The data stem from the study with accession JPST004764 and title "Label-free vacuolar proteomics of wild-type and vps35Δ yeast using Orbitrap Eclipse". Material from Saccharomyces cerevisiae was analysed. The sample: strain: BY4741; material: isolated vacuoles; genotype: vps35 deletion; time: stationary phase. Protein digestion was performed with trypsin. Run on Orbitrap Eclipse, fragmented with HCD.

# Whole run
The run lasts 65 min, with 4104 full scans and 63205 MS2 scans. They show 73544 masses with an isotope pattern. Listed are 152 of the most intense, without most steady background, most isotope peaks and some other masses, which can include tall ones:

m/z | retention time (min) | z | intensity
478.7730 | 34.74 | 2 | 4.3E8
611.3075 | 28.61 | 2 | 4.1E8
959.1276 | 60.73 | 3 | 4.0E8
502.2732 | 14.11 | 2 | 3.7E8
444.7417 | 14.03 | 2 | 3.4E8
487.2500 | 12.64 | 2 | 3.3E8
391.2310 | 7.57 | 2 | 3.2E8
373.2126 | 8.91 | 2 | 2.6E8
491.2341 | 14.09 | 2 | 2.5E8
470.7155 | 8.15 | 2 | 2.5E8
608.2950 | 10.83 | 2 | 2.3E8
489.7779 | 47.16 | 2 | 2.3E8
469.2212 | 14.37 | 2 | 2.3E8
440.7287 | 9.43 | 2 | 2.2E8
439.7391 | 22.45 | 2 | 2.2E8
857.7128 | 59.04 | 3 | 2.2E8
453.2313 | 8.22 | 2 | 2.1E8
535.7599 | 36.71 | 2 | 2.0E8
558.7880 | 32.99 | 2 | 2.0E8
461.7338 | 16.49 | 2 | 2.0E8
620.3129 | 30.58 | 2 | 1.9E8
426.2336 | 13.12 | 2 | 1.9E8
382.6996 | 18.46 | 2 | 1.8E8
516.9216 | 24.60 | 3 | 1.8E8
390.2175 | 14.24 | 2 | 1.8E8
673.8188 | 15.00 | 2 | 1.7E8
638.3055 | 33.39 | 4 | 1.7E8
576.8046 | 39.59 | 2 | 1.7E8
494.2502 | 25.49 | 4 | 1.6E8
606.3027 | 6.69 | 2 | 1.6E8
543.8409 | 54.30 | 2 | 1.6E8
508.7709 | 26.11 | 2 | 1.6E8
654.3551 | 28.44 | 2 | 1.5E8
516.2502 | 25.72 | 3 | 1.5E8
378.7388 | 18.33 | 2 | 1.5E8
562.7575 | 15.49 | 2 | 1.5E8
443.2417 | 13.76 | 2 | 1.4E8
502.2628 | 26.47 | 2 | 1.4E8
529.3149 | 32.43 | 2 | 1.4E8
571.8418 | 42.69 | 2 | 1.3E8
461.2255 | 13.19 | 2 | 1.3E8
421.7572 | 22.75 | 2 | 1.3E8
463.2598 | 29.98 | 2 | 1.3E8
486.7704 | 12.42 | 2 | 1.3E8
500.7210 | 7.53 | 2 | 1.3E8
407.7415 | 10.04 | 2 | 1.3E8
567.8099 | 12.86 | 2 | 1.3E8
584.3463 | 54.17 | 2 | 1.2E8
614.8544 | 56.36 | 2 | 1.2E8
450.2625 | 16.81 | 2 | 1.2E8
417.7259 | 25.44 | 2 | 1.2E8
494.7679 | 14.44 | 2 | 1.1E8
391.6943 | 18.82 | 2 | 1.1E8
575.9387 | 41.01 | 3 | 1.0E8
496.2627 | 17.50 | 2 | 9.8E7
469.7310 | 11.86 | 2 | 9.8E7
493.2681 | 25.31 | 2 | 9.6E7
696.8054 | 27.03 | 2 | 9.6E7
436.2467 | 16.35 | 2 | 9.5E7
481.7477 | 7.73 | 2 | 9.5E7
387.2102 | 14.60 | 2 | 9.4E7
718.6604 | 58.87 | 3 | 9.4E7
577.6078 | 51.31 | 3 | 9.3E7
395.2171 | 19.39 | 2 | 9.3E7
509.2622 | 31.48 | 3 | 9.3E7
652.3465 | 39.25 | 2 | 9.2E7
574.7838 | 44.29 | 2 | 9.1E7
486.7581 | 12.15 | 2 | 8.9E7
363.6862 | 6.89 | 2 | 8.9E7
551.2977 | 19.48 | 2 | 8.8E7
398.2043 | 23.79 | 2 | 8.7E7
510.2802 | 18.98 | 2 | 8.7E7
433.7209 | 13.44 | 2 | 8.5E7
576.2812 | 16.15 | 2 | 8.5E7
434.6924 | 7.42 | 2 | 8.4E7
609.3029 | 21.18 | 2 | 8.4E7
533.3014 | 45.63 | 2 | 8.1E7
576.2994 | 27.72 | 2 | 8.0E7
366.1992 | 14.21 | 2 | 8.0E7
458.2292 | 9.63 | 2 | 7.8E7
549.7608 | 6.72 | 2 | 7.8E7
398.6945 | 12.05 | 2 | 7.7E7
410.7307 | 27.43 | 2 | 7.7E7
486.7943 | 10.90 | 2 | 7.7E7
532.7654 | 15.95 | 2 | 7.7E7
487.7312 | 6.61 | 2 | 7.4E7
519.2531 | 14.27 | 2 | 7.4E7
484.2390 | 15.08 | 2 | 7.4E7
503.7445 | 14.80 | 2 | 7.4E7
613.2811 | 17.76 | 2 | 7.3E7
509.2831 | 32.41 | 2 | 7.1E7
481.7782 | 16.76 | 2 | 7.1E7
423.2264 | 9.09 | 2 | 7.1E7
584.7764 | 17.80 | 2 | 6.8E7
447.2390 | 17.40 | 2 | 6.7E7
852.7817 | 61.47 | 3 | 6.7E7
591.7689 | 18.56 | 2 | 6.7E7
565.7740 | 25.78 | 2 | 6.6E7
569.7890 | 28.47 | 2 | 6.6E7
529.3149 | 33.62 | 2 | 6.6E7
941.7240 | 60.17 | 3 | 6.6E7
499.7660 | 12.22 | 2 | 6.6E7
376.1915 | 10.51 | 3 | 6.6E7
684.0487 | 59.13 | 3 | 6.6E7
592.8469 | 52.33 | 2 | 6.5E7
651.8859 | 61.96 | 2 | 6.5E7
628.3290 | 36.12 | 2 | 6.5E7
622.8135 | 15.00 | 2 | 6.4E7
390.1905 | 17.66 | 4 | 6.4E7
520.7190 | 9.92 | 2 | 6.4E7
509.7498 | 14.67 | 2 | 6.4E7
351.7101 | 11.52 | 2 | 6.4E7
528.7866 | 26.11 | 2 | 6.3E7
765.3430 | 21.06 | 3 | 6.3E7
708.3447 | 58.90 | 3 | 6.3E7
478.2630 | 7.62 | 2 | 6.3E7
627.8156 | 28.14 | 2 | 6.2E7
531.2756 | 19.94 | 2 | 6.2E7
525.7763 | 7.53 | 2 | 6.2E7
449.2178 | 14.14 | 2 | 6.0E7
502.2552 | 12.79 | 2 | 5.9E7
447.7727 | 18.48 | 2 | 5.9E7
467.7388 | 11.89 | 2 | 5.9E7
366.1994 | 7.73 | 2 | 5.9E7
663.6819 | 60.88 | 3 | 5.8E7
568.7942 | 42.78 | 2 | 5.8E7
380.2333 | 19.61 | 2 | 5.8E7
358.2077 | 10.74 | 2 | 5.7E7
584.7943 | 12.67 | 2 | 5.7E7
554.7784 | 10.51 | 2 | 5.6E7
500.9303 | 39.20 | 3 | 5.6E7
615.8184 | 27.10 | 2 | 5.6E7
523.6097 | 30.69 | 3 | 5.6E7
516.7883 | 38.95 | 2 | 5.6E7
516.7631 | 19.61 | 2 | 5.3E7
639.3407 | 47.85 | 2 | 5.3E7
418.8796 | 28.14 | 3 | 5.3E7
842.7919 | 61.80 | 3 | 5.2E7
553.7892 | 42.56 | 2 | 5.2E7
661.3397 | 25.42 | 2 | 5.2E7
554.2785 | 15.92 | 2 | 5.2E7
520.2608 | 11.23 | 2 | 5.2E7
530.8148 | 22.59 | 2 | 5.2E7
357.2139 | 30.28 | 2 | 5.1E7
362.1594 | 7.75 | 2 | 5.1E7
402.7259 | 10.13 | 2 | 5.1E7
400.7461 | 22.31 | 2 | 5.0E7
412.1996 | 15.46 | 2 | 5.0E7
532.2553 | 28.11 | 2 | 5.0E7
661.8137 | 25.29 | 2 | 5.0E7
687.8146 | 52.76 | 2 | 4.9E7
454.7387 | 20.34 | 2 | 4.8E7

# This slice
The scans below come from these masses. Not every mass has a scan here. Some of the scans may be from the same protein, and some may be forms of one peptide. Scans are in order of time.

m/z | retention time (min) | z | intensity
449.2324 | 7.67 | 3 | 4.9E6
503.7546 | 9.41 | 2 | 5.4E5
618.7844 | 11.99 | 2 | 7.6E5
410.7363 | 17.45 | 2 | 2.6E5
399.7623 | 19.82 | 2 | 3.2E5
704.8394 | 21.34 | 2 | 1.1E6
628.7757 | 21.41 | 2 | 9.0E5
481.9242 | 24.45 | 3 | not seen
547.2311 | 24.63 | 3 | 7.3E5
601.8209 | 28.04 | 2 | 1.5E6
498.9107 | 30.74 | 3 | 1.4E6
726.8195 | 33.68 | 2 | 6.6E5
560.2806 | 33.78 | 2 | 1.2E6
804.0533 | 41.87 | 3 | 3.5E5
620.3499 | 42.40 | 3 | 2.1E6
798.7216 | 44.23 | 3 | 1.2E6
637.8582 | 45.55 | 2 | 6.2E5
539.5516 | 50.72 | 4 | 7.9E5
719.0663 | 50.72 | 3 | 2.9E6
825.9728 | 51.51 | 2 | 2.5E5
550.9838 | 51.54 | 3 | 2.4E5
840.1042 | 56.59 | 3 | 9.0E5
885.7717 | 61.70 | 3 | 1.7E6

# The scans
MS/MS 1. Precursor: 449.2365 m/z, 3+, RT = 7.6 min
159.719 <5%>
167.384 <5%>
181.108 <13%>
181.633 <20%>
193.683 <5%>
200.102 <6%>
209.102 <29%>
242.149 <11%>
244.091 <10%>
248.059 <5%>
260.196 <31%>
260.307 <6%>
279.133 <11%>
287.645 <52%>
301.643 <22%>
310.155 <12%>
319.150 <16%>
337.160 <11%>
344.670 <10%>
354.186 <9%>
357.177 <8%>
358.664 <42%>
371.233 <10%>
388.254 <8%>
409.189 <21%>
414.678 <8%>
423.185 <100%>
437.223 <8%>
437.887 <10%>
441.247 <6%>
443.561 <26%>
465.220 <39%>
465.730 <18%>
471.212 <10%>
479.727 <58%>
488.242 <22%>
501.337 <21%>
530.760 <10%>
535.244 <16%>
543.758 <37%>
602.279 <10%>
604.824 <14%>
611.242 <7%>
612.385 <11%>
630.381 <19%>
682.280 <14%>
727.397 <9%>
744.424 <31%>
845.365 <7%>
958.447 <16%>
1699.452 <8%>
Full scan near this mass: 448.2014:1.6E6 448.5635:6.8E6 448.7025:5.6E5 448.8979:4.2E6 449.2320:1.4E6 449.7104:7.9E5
Sequence: HAQQHNELQLK
Conf.: 99%
Fragment assignments:
181.108 a2+
200.102 internal AQ
209.102 b2+
242.149 internal LQ
244.091 internal NE
260.196 y2+
301.643 b5++
319.150 b3-H2O+
337.160 b3+
357.177 internal NEL
358.664 b6++
371.233 y3-NH3+
388.254 y3+
423.185 b7++
437.223 a4+
441.247 y7++
443.561 p-NH3+++
465.220 b4+
471.212 b8-NH3++
479.727 b8++
501.337 y4+
535.244 b9-NH3++
543.758 b9++
602.279 b5+
604.824 y10++
630.381 y5+
727.397 y6-NH3+
744.424 y6+
845.365 b7+
958.447 b8+

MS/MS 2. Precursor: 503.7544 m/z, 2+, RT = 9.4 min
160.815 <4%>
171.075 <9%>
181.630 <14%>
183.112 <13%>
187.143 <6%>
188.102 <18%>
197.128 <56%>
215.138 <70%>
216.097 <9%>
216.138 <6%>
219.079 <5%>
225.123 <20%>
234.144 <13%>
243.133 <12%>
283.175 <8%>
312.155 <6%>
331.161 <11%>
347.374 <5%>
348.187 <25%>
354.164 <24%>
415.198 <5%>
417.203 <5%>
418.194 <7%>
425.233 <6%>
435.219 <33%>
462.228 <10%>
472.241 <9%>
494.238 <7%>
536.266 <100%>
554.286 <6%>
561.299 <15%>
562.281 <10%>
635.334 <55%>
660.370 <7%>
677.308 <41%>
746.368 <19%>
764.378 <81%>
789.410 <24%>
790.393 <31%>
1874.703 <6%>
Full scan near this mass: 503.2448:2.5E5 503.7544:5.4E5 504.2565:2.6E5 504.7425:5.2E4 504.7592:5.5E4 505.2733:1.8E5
Sequence: EIEVTSNSK
Conf.: 99%
Fragment assignments:
215.138 a2+
225.123 b2-H2O+
234.144 y2+
243.133 b2+
331.161 y3-NH3+
348.187 y3+
354.164 b3-H2O+
418.194 y4-NH3+
435.219 y4+
536.266 y5+
554.286 b5-H2O+
635.334 y6+
746.368 y7-H2O+
764.378 y7+
Probable co-eluting peptide: AM(ox)EVVASER (2+, m/z 504.24): b2+ 219.079, y4+ 462.228, y5+ 561.299, y6+ 660.370, y7+ 789.410

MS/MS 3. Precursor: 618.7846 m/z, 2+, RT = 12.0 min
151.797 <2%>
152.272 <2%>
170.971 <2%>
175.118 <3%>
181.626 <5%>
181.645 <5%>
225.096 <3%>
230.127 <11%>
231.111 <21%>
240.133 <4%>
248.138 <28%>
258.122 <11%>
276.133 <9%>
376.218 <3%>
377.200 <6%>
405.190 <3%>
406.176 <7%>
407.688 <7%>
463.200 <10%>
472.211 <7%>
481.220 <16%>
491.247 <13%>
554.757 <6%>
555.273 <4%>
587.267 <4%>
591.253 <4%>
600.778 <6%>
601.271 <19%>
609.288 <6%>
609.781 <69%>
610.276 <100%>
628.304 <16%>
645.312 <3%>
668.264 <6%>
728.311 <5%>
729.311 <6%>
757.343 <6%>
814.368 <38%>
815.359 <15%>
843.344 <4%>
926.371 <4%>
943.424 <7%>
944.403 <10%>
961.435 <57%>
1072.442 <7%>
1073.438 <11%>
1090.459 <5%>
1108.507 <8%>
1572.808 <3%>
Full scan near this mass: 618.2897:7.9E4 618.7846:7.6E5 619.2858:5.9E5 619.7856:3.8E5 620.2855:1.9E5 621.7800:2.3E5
Sequence: QFFGEHNTEK
Conf.: 99%
Fragment assignments:
248.138 a2+
258.122 b2-H2O+
276.133 b2+
377.200 y3+
405.190 b3-H2O+
406.176 b3-NH3+
407.688 y7++
463.200 b4-NH3+
472.211 b8-H2O++
491.247 y4+
554.757 y9++
591.253 b5-H2O+
609.781 p-H2O++
610.276 p-NH3++
628.304 y5+
728.311 b6-H2O+
757.343 y6+
814.368 y7+
843.344 b7-NH3+
1072.442 b9-H2O+
1073.438 b9-NH3+
1090.459 b9+
1108.507 y9+

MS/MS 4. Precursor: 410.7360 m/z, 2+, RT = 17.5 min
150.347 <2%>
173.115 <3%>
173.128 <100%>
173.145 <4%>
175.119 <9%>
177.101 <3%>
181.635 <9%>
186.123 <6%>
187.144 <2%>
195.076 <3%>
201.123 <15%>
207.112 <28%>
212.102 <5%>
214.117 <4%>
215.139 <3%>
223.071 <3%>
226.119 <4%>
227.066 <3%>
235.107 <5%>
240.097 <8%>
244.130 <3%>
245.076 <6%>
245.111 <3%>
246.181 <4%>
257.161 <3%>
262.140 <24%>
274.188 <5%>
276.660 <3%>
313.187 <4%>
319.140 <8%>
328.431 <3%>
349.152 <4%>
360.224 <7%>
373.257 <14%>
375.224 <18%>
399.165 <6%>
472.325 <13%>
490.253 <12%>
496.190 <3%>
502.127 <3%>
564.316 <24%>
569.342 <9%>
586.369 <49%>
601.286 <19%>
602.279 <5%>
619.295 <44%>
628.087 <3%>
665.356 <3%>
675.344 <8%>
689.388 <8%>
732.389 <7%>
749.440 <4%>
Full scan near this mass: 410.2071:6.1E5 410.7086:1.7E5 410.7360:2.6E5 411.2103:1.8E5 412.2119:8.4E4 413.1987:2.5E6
Sequence: AYNVVVR
Conf.: 99%
Fragment assignments:
175.119 y1+
207.112 a2+
235.107 b2+
257.161 y2-NH3+
274.188 y2+
313.187 internal NVV
349.152 b3+
373.257 y3+
375.224 y6++
472.325 y4+
569.342 y5-NH3+
586.369 y5+

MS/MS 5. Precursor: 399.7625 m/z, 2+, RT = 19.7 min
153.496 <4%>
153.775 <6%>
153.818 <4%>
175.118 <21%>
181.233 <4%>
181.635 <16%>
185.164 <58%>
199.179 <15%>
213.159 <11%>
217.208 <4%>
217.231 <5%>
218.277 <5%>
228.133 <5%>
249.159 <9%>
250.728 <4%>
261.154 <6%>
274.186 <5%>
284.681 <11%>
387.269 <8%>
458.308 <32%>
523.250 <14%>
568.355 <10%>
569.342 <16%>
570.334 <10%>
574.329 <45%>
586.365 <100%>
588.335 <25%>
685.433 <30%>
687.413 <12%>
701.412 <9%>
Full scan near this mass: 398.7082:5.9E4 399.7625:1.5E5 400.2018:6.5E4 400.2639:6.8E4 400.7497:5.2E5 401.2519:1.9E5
Sequence: IVQALVR
Conf.: 99%
Fragment assignments:
175.118 y1+
185.164 a2+
213.159 b2+
228.133 internal VQ
274.186 y2+
387.269 y3+
458.308 y4+
569.342 y5-NH3+
586.365 y5+
685.433 y6+

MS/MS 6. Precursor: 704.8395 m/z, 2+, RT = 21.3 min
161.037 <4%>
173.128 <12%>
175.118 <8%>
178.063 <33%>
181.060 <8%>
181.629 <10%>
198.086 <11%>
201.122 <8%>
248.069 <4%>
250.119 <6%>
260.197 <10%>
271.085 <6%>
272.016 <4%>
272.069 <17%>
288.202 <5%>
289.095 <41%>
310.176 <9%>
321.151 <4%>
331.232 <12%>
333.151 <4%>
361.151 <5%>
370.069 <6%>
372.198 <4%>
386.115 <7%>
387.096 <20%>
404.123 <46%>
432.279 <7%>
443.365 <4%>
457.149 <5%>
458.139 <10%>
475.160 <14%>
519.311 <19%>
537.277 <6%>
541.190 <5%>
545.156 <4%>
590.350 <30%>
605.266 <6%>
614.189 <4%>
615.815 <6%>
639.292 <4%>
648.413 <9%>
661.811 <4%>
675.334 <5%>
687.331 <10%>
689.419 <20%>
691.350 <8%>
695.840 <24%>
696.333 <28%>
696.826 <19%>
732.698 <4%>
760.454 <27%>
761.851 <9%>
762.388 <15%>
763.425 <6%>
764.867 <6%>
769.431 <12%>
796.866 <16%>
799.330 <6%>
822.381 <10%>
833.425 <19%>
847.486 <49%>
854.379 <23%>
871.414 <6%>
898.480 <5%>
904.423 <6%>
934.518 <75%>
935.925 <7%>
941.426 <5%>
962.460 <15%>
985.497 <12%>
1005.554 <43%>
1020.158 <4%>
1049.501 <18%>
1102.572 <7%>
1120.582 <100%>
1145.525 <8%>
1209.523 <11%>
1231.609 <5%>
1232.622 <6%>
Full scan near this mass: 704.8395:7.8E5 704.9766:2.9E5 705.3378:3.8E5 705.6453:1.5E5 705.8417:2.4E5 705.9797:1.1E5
Sequence: C(cam)QDASSAVASTALK
Conf.: 99%
Fragment assignments:
260.197 y2+
271.085 b2-H2O+
272.069 b2-NH3+
289.095 b2+
331.232 y3+
386.115 b3-H2O+
387.096 b3-NH3+
404.123 b3+
432.279 y4+
457.149 b4-H2O+
475.160 b4+
519.311 y5+
590.350 y6+
615.815 y13-H2O++
689.419 y7+
695.840 p-H2O++
760.454 y8+
847.486 y9+
934.518 y10+
1005.554 y11+
1102.572 y12-H2O+
1120.582 y12+
1231.609 y13-NH3+
1232.622 y13-NH3+ 13C

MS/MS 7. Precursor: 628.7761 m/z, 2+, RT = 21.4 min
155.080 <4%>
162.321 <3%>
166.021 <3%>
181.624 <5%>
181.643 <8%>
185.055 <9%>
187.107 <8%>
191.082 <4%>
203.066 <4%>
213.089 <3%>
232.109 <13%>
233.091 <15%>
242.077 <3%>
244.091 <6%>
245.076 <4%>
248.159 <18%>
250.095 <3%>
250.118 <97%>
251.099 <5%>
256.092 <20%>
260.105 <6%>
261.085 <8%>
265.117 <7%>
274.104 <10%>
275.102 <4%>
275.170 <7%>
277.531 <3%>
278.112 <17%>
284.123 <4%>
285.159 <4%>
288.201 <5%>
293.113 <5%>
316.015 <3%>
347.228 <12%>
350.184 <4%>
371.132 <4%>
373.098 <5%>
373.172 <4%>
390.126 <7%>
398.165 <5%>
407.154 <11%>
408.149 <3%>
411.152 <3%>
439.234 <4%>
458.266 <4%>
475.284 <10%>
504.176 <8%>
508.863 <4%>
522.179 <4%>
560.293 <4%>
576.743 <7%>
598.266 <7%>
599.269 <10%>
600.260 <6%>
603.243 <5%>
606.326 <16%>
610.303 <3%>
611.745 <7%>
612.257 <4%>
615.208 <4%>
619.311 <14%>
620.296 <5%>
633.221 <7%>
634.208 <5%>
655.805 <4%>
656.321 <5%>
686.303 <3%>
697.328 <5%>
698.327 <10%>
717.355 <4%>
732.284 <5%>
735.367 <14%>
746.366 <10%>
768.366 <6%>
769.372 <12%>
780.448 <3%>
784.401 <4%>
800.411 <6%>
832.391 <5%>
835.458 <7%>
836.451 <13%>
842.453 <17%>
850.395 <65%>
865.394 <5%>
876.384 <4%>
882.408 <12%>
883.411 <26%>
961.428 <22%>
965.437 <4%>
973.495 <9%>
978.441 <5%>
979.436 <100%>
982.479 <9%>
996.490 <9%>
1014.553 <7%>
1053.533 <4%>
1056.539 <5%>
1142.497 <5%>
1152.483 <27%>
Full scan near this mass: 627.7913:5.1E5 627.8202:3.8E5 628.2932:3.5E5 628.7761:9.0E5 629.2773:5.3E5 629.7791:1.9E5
Sequence: NYEDEMQVTK
Conf.: 99%
Fragment assignments:
245.076 internal ED
248.159 y2+
250.118 a2+
260.105 b2-H2O+
261.085 b2-NH3+
265.117 internal YE-CO
275.102 internal YE-H2O
278.112 b2+
293.113 internal YE
347.228 y3+
390.126 b3-NH3+
407.154 b3+
475.284 y4+
504.176 internal DEMQ
522.179 b4+
606.326 y5+
717.355 y6-H2O+
735.367 y6+
832.391 y7-H2O+
850.395 y7+
961.428 y8-H2O+
979.436 y8+
1142.497 y9+

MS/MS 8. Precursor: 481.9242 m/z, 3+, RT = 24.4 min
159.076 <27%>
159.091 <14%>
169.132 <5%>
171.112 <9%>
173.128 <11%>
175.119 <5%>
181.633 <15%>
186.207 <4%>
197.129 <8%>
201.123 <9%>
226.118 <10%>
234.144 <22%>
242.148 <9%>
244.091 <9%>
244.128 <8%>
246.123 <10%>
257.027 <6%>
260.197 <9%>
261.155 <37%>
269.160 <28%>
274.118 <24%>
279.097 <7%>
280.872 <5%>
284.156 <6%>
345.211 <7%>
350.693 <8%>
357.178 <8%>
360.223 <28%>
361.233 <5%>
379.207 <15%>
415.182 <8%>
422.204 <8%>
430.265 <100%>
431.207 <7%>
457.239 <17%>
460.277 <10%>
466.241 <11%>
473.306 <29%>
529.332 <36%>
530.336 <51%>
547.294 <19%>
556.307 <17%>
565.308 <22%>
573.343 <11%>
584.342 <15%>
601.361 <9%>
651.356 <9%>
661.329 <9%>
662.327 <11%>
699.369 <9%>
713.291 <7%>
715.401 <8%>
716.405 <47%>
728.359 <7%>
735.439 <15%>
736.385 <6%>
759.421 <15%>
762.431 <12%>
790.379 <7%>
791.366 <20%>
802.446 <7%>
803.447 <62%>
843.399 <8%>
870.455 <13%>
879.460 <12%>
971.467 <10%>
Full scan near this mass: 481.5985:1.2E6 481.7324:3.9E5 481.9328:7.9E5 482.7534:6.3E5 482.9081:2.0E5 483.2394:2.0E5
Sequence: IQHSVYDQLVNK
Conf.: 99%
Fragment assignments:
242.148 b2+
244.128 y2-NH3+
261.155 y2+
357.178 internal DQL
360.223 y3+
379.207 b3+
422.204 b7++
466.241 b4+
473.306 y4+
547.294 b5-H2O+
565.308 b5+
584.342 y5-NH3+
601.361 y5+
699.369 y6-NH3+
716.405 y6+
728.359 b6+
843.399 b7+
879.460 y7+
971.467 b8+

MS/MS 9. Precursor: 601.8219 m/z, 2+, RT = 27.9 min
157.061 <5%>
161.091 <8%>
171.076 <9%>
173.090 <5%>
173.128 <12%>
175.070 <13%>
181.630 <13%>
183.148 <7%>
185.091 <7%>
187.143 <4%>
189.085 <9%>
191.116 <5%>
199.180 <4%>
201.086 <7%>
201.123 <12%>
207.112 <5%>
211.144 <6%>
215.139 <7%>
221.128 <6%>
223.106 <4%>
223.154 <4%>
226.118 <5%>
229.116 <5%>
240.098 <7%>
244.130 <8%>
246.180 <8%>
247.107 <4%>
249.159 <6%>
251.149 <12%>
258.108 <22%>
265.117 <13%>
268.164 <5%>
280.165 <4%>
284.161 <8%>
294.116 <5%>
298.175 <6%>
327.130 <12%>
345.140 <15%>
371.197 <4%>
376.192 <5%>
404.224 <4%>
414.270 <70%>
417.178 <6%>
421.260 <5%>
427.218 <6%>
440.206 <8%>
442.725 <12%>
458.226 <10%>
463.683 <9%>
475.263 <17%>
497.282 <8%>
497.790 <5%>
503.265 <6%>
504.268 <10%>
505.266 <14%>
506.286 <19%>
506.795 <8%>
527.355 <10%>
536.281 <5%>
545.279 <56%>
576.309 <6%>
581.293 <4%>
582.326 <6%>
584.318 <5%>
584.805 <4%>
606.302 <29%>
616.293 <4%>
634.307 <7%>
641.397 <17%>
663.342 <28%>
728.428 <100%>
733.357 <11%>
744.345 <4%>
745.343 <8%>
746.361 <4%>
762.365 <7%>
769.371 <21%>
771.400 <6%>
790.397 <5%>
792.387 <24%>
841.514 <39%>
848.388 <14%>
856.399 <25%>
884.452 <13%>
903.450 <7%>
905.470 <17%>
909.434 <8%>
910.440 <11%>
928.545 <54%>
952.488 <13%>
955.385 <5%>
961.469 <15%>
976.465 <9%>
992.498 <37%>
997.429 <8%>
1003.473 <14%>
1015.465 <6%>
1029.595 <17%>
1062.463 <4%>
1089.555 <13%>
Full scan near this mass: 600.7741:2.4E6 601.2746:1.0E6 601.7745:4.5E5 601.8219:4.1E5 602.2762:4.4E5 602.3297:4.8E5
Sequence: IPSLESTVNSR
Conf.: 99%
Fragment assignments:
183.148 a2+
211.144 b2+
280.165 b3-H2O+
298.175 b3+
376.192 y3+
475.263 y4+
545.279 y10++
576.309 y5+
663.342 y6+
792.387 y7+
905.470 y8+
992.498 y9+
1089.555 y10+
Probable co-eluting peptide: SSTSLSNLPAVK (2+, m/z 602.33): b2+ 175.070, y2+ 246.180, y4+ 414.270, y5+ 527.355, y6+ 641.397, y7+ 728.428, b8+ 790.397, y8+ 841.514, y9+ 928.545, y10+ 1029.595

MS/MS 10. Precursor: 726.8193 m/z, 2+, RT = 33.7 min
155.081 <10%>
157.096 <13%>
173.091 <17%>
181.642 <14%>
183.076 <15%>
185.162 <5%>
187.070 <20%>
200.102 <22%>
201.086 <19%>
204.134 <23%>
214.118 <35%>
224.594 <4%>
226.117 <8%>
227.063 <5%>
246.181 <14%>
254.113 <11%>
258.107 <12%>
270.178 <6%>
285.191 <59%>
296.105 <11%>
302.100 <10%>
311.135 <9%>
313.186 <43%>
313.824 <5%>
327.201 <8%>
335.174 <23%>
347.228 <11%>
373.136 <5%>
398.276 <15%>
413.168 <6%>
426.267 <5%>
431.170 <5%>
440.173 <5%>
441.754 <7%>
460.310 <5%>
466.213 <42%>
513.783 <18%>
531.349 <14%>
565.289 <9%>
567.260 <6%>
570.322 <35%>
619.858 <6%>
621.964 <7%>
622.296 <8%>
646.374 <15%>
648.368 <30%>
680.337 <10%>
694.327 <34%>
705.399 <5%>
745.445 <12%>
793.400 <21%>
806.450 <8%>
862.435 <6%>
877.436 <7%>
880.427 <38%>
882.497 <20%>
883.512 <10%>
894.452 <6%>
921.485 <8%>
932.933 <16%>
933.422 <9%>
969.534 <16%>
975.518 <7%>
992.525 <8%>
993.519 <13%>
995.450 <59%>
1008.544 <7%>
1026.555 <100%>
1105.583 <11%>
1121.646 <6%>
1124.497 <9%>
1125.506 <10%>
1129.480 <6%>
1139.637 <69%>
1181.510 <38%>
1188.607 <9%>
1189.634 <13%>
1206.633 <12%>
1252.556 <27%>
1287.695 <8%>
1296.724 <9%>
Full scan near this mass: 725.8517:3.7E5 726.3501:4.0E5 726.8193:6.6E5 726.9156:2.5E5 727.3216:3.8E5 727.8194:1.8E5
Sequence: EAAGEDSVEVMMGK
Conf.: 99%
Fragment assignments:
173.091 a2+
183.076 b2-H2O+
200.102 internal AAG
201.086 b2+
204.134 y2+
254.113 b3-H2O+
258.107 internal AGE
302.100 internal GED
311.135 b4-H2O+
335.174 y3+
373.136 internal AGED
440.173 b5-H2O+
466.213 y4+
565.289 y5+
694.327 y6+
793.400 y7+
880.427 y8+
995.450 y9+
1124.497 y10+
1125.506 y10+ 13C
1181.510 y11+
1252.556 y12+

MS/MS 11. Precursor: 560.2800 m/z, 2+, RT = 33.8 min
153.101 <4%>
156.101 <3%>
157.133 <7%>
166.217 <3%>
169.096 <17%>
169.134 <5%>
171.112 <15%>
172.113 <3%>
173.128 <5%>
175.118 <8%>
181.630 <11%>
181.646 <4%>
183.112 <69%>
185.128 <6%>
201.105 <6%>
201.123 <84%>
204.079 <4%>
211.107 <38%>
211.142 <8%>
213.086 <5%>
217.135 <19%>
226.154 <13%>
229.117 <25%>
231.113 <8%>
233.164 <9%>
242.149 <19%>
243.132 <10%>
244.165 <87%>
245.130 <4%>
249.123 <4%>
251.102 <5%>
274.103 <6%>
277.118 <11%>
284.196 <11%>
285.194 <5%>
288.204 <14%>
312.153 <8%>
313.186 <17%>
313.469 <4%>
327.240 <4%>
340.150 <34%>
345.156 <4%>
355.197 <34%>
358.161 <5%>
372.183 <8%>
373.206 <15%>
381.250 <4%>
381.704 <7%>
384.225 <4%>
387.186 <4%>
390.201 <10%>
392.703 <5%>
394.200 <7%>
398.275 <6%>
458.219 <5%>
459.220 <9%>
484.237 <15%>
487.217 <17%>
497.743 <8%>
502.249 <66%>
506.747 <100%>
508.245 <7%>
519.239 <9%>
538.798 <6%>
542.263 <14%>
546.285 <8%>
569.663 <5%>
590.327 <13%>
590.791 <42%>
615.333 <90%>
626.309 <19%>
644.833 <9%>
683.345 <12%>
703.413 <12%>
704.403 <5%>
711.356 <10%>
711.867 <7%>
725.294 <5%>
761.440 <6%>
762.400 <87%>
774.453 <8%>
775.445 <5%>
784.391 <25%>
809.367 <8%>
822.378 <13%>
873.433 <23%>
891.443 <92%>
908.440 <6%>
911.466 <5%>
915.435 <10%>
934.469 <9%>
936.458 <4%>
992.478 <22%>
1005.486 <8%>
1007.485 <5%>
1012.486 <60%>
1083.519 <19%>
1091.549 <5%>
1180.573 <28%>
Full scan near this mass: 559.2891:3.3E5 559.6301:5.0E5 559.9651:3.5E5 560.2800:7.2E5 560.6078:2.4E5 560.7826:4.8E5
Sequence: EVEFLEEPK
Conf.: 99%
Fragment assignments:
201.123 a2+
211.107 b2-H2O+
226.154 y2-H2O+
229.117 b2+
243.132 internal LE
244.165 y2+
249.123 internal EF-CO
277.118 internal EF
340.150 b3-H2O+
355.197 y3-H2O+
358.161 b3+
373.206 y3+
381.704 y6++
390.201 internal EFL
484.237 y4-H2O+
487.217 b4-H2O+
502.249 y4+
519.239 internal EFLE
615.333 y5+
762.400 y6+
873.433 y7-H2O+
891.443 y7+

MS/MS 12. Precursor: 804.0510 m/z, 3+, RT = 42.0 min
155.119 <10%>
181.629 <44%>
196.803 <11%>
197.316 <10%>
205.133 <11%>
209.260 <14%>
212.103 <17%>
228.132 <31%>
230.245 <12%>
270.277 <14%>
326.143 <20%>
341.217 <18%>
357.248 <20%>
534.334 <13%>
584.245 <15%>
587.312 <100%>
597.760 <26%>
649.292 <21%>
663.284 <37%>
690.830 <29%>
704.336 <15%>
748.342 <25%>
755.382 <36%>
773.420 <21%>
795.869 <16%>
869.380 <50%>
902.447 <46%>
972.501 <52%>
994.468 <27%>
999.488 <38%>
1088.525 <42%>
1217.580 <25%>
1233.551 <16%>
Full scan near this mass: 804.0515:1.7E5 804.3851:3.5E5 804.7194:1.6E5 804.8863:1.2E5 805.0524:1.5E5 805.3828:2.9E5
Sequence: M(ox)AHDLGLDPNNMIAQSVPQQSK
Conf.: 90%
Fragment assignments:
326.143 internal PNN
584.245 b5+
587.312 y5+
597.760 b11++
663.284 b12++
773.420 y7+
869.380 b8+
972.501 y9+

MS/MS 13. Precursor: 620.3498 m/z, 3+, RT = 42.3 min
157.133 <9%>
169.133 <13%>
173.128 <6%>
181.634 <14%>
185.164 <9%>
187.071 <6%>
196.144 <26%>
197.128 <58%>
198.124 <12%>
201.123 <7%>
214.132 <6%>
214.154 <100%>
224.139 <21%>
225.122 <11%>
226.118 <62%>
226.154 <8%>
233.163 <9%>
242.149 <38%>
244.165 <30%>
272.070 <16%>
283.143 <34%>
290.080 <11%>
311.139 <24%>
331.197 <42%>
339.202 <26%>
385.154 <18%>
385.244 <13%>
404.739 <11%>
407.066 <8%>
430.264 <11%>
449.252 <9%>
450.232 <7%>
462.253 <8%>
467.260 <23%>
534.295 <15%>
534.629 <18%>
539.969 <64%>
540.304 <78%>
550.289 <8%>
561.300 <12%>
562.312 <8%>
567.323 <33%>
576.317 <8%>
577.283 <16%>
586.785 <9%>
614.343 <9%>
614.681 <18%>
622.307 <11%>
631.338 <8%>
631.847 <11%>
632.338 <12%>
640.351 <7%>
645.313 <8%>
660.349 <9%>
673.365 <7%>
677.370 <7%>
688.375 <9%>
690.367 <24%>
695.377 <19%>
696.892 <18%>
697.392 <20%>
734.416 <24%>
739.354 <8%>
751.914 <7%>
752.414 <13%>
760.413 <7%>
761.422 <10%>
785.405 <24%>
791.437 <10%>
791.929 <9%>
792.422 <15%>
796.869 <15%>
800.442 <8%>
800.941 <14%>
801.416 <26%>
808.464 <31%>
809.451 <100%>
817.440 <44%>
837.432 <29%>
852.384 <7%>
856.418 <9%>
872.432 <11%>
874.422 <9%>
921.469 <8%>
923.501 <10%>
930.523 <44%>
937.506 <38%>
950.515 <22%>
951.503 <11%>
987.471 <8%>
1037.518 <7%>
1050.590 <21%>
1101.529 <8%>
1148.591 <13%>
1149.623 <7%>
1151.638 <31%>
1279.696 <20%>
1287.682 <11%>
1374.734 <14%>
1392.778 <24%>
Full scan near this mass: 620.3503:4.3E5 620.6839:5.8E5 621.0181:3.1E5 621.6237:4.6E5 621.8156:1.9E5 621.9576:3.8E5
Sequence: QLPQLQTLELQHVSPK
Conf.: 99%
Fragment assignments:
198.124 internal PQ-CO
214.154 a2+
224.139 b2-H2O+
225.122 b2-NH3+
226.118 internal PQ
226.154 y2-H2O+
242.149 b2+
244.165 y2+
331.197 y3+
339.202 b3+
404.739 y7++
430.264 y4+
449.252 b4-H2O+
450.232 b4-NH3+
467.260 b4+
539.969 y14+++
540.304 y14+++ 13C
567.323 y5+
576.317 y10++
614.343 p-H2O+++
614.681 p-H2O+++ 13C
640.351 y11++
677.370 y6-H2O+
688.375 y12-NH3++
695.377 y6+
696.892 y12++
697.392 y12++ 13C
751.914 y13-H2O++
752.414 y13-NH3++
791.437 b7-H2O+
792.422 b7-NH3+
800.442 y14-H2O++
800.941 y14-NH3++
808.464 y7+
809.451 b7+
937.506 y8+
1050.590 y9+
1151.638 y10+
1279.696 y11+
1392.778 y12+

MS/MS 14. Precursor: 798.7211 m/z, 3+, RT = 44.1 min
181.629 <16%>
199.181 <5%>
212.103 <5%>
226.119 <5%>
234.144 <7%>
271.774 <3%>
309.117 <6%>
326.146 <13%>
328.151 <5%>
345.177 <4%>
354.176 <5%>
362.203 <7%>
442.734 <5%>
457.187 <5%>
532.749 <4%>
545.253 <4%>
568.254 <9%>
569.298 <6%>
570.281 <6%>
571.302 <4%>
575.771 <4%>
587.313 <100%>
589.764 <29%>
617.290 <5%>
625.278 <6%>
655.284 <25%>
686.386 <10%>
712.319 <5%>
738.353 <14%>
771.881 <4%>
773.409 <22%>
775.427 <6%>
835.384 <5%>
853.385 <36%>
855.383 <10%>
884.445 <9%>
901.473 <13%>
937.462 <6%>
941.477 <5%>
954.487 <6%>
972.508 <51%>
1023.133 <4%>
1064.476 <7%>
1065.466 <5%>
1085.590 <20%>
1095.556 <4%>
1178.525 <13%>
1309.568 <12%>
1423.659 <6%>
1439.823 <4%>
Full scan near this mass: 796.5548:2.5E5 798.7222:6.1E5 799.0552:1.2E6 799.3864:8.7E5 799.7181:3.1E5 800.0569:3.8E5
Compared with scan 12, the neutral mass is about 15.99 Da lighter. Shared peaks include that scan's y5+, y7+ and y9+. Shifted by that mass, divided by the ion's charge: that scan's b5+ to 568.254, b8+ to 853.385, b11++ to 589.764, b12++ to 655.284.
Sequence: MAHDLGLDPNNMIAQSVPQQSK
Conf.: 99%
Fragment assignments:
212.103 internal PN
226.119 internal PQ
234.144 y2+
326.146 internal PNN
345.177 y3-NH3+
354.176 internal PQQ
362.203 y3+
457.187 internal PNNM
532.749 b10++
568.254 b5+
569.298 y5-H2O+
570.281 y5-NH3+
587.313 y5+
589.764 b11++
625.278 b6+
655.284 b12++
686.386 y6+
738.353 b7+
773.409 y7+
835.384 b8-H2O+
853.385 b8+
884.445 y8-NH3+
901.473 y8+
954.487 y9-H2O+
972.508 y9+
1064.476 b10+
1085.590 y10+
1178.525 b11+
1309.568 b12+

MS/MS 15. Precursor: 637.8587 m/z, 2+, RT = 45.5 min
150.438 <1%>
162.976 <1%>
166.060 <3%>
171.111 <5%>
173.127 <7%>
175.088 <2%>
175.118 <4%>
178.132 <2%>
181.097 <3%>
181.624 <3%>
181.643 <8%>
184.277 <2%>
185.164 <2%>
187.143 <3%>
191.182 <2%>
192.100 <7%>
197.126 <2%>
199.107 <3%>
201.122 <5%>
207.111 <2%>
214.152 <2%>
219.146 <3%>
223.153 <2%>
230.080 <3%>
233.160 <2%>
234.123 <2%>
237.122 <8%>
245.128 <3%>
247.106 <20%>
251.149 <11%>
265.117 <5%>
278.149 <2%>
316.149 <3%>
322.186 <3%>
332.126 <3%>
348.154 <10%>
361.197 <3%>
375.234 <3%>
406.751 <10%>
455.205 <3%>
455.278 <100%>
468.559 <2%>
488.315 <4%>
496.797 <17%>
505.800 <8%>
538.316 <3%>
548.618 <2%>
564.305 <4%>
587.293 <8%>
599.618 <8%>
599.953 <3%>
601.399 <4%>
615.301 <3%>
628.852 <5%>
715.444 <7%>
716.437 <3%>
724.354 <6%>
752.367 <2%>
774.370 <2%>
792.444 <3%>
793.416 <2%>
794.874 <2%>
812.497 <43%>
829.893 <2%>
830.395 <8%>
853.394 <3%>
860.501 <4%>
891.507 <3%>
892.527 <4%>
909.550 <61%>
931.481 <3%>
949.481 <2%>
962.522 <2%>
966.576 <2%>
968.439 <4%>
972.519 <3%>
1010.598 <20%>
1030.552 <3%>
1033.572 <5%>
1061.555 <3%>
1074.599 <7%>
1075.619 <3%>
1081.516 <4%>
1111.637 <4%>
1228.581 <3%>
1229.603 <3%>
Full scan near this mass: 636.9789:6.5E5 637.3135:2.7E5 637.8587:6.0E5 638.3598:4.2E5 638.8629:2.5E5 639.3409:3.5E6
Sequence: YTTPPNLLSLR
Conf.: 99%
Fragment assignments:
171.111 internal TP-CO
173.127 internal LS-CO
175.118 y1+
181.097 internal TP-H2O
199.107 internal TP
201.122 internal LS
237.122 a2+
247.106 b2-H2O+
265.117 b2+
348.154 b3-H2O+
375.234 y3+
406.751 y7++
455.278 y8++
488.315 y4+
496.797 y9-H2O++
505.800 y9++
601.399 y5+
628.852 p-H2O++
715.444 y6+
812.497 y7+
892.527 y8-NH3+
909.550 y8+
1010.598 y9+
1111.637 y10+
Probable co-eluting peptide: LHAMEVFLNEHPEWR (3+, m/z 636.64): b2+ 251.149, b3+ 322.186, y2+ 361.197, y4+ 587.293, y5+ 724.354, y6+ 853.394

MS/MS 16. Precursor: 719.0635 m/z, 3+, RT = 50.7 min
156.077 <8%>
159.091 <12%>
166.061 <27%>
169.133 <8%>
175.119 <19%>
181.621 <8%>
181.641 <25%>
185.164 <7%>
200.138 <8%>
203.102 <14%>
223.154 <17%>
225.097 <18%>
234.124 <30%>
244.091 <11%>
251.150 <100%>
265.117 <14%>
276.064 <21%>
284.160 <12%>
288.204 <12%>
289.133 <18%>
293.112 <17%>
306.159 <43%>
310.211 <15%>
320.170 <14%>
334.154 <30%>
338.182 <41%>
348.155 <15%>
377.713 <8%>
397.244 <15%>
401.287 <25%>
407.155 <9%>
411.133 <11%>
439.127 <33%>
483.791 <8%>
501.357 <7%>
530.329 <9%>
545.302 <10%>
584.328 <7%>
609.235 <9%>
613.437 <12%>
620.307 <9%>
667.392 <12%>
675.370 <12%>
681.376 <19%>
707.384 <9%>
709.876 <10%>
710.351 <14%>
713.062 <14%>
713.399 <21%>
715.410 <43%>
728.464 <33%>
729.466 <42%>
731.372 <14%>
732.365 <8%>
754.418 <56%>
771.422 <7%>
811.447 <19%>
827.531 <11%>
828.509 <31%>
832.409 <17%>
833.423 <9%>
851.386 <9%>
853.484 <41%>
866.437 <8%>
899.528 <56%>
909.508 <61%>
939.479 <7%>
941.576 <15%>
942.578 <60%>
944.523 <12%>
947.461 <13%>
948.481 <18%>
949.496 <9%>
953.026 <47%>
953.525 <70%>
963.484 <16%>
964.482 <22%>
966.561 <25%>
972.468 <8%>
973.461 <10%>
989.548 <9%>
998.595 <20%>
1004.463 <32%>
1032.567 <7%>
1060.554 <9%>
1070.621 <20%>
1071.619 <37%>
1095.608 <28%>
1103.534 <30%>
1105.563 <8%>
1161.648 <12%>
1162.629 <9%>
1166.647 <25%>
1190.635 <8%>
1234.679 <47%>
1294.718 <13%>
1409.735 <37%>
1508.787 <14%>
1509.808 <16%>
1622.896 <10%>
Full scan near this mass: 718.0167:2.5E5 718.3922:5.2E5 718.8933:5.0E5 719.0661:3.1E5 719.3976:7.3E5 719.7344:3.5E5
Sequence: IHSPVLVDQAELVSHELIR
Conf.: 99%
Fragment assignments:
175.119 y1+
223.154 a2+
251.150 b2+
284.160 internal SPV
288.204 y2+
310.211 internal PVL
320.170 b3-H2O+
338.182 b3+
377.713 y6++
397.244 internal SPVL
401.287 y3+
483.791 y8++
530.329 y4+
667.392 y5+
713.062 p-H2O+++
713.399 p-NH3+++
754.418 y6+
811.447 y14++
853.484 y7+
909.508 y16++
944.523 y17-NH3++
953.026 y17++
953.525 y17++ 13C
966.561 y8+
989.548 b9+
1095.608 y9+
1166.647 y10+
1294.718 y11+
1409.735 y12+
1508.787 y13+
Probable co-eluting peptide: TTYENVDLVLIR (2+, m/z 718.39): b2+ 203.102, y5+ 613.437, y6+ 728.464, y7+ 827.531, y8+ 941.576, y9+ 1070.621

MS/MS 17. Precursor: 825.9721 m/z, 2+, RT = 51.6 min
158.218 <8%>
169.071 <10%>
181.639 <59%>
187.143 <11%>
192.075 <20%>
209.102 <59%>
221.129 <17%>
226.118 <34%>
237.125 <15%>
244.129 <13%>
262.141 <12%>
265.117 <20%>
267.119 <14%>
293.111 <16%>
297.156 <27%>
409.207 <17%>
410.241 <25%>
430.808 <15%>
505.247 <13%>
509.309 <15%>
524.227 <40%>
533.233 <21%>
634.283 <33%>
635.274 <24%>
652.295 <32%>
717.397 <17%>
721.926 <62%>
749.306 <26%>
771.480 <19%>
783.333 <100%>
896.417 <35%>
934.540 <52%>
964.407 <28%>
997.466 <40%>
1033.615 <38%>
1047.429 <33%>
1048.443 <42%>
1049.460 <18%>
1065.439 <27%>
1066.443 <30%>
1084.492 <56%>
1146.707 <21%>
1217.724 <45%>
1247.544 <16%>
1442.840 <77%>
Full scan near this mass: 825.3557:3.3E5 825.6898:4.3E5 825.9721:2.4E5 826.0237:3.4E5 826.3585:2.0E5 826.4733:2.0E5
Sequence: AHPQALVYPLMVAIK
Conf.: 90%
Fragment assignments:
209.102 b2+
297.156 internal PQA
410.241 internal PQAL
505.247 b5+
509.309 internal PQALV
717.397 b7+
721.926 y13++
771.480 y7+
934.540 y8+
1033.615 y9+
1146.707 y10+
1217.724 y11+
1442.840 y13+

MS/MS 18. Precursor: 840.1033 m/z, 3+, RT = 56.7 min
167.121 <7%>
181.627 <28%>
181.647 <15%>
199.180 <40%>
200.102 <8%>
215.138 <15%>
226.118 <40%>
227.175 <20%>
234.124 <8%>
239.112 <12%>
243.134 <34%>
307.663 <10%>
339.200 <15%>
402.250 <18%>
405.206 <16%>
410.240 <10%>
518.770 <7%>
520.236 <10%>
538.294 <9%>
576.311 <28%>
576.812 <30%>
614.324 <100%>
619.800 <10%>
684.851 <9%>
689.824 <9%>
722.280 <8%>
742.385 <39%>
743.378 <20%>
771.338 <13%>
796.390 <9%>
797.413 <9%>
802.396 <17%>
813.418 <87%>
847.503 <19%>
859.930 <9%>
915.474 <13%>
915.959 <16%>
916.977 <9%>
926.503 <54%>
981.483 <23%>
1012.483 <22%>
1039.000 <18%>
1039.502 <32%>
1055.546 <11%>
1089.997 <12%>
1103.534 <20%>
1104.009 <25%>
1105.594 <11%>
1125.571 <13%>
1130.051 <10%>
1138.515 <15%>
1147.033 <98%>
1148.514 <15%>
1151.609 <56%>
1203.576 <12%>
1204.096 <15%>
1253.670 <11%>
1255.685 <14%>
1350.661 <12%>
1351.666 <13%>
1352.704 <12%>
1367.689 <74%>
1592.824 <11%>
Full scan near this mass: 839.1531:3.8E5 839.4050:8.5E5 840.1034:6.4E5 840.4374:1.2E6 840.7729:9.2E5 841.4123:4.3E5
Sequence: LEILQHLGSNFDPQLAQPDNLR
Conf.: 90%
Fragment assignments:
199.180 internal IL-CO
200.102 internal AQ
215.138 a2+
226.118 internal PQ
227.175 internal IL
243.134 b2+
307.663 y5++
339.200 internal PQL
402.250 y3+
410.240 internal PQLA
518.770 y9-H2O++
538.294 internal PQLAQ
576.311 y10++
576.812 y10++ 13C
614.324 y5+
742.385 y6+
796.390 y7-NH3+
813.418 y7+
847.503 b7+
926.503 y8+
1105.594 b10+
1151.609 y10+
1350.661 b12-NH3+
1351.666 b12-NH3+ 13C
1367.689 b12+
1592.824 b14+

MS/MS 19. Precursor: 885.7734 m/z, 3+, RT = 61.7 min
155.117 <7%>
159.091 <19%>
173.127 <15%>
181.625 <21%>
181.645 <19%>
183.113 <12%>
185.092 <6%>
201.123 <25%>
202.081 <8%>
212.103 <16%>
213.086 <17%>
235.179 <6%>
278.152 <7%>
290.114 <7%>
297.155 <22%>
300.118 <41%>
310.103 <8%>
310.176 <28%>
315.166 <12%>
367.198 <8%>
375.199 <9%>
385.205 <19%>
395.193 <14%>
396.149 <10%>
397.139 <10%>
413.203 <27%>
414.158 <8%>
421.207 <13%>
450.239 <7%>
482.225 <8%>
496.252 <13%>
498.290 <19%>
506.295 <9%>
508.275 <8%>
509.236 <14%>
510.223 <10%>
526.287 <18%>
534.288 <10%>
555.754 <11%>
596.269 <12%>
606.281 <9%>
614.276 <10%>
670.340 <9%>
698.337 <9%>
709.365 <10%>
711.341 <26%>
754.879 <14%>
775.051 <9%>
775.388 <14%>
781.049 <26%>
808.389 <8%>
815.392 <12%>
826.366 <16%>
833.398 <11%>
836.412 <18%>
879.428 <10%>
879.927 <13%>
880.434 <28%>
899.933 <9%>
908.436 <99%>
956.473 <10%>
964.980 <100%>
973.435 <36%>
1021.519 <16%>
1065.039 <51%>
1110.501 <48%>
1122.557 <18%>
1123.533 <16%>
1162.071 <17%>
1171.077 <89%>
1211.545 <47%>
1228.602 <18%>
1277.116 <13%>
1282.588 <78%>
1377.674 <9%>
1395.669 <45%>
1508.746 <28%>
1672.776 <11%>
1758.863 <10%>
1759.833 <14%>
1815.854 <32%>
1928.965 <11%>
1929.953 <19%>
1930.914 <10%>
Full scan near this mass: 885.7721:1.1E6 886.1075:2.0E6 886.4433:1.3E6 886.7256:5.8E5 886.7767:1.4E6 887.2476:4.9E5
Sequence: LSNPDSILGSYLLATHFDNTWYK
Conf.: 99%
Fragment assignments:
159.091 imm W
173.127 a2+
183.113 b2-H2O+
185.092 internal PD-CO
201.123 b2+
202.081 internal SN
212.103 internal NP
213.086 internal PD
297.155 b3-H2O+
300.118 internal PDS
310.176 y2+
315.166 b3+
395.193 b4-NH3+
413.203 internal PDSI
414.158 internal SNPD
421.207 internal LGSY
496.252 y3+
509.236 b5-H2O+
510.223 b5-NH3+
526.287 internal PDSIL
555.754 y8++
596.269 b6-H2O+
606.281 y9++
614.276 b6+
698.337 y11++
711.341 y5+
754.879 y12++
781.049 y20+++
826.366 y6+
836.412 y13++
879.927 y14++
880.434 b9-NH3+
899.933 y15-NH3++
908.436 y15++
956.473 y16-NH3++
964.980 y16++
973.435 y7+
1021.519 y17++
1065.039 y18++
1110.501 y8+
1122.557 y19++
1162.071 y20-H2O++
1171.077 y20++
1211.545 y9+
1282.588 y10+
1377.674 y11-H2O+
1395.669 y11+
1508.746 y12+
1758.863 y14+
1815.854 y15+
1928.965 y16+
1929.953 y16+ 13C

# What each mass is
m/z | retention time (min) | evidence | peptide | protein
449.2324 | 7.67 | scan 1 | HAQQHNELQLK | TOR2
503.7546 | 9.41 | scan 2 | EIEVTSNSK | TOR2
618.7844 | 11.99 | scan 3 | QFFGEHNTEK | TOR2
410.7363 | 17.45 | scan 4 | AYNVVVR | TOR2
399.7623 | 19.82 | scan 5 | IVQALVR | TOR2
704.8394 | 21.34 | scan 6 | C(cam)QDASSAVASTALK | TOR2
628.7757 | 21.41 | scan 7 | NYEDEMQVTK | TOR2
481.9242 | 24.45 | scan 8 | IQHSVYDQLVNK | TOR2
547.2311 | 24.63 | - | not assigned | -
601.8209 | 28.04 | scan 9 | IPSLESTVNSR | TOR2
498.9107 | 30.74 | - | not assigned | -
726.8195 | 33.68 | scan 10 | EAAGEDSVEVMMGK | TOR2
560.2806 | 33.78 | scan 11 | EVEFLEEPK | TOR2
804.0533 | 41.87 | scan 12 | M(ox)AHDLGLDPNNMIAQSVPQQSK | TOR2
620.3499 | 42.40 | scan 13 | QLPQLQTLELQHVSPK | TOR2
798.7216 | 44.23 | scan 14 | MAHDLGLDPNNMIAQSVPQQSK | TOR2
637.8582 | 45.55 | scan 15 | YTTPPNLLSLR | TOR2
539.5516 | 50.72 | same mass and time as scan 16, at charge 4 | IHSPVLVDQAELVSHELIR | TOR2
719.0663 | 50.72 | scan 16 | IHSPVLVDQAELVSHELIR | TOR2
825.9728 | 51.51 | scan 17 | AHPQALVYPLMVAIK | TOR2
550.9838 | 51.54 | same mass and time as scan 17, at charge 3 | AHPQALVYPLMVAIK | TOR2
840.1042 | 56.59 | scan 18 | LEILQHLGSNFDPQLAQPDNLR | TOR2
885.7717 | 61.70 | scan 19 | LSNPDSILGSYLLATHFDNTWYK | TOR2

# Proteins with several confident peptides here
- Scans 1, 2, 3, 4, 5, 6, 7, 8, 9, 10, 11, 12, 13, 14, 15, 16, 17, 18 and 19: 18 peptides of Serine/threonine-protein kinase TOR2 (TOR2, P32600). These scans cover residues 8-18, 508-518, 659-680, 769-782, 883-891, 1123-1129, 1173-1184, 1208-1217, 1357-1365, 1391-1401, 1422-1435, 1541-1547, 1681-1702, 1735-1757, 1907-1921, 1940-1958, 1977-1986 and 2054-2069 of its 2474 residues.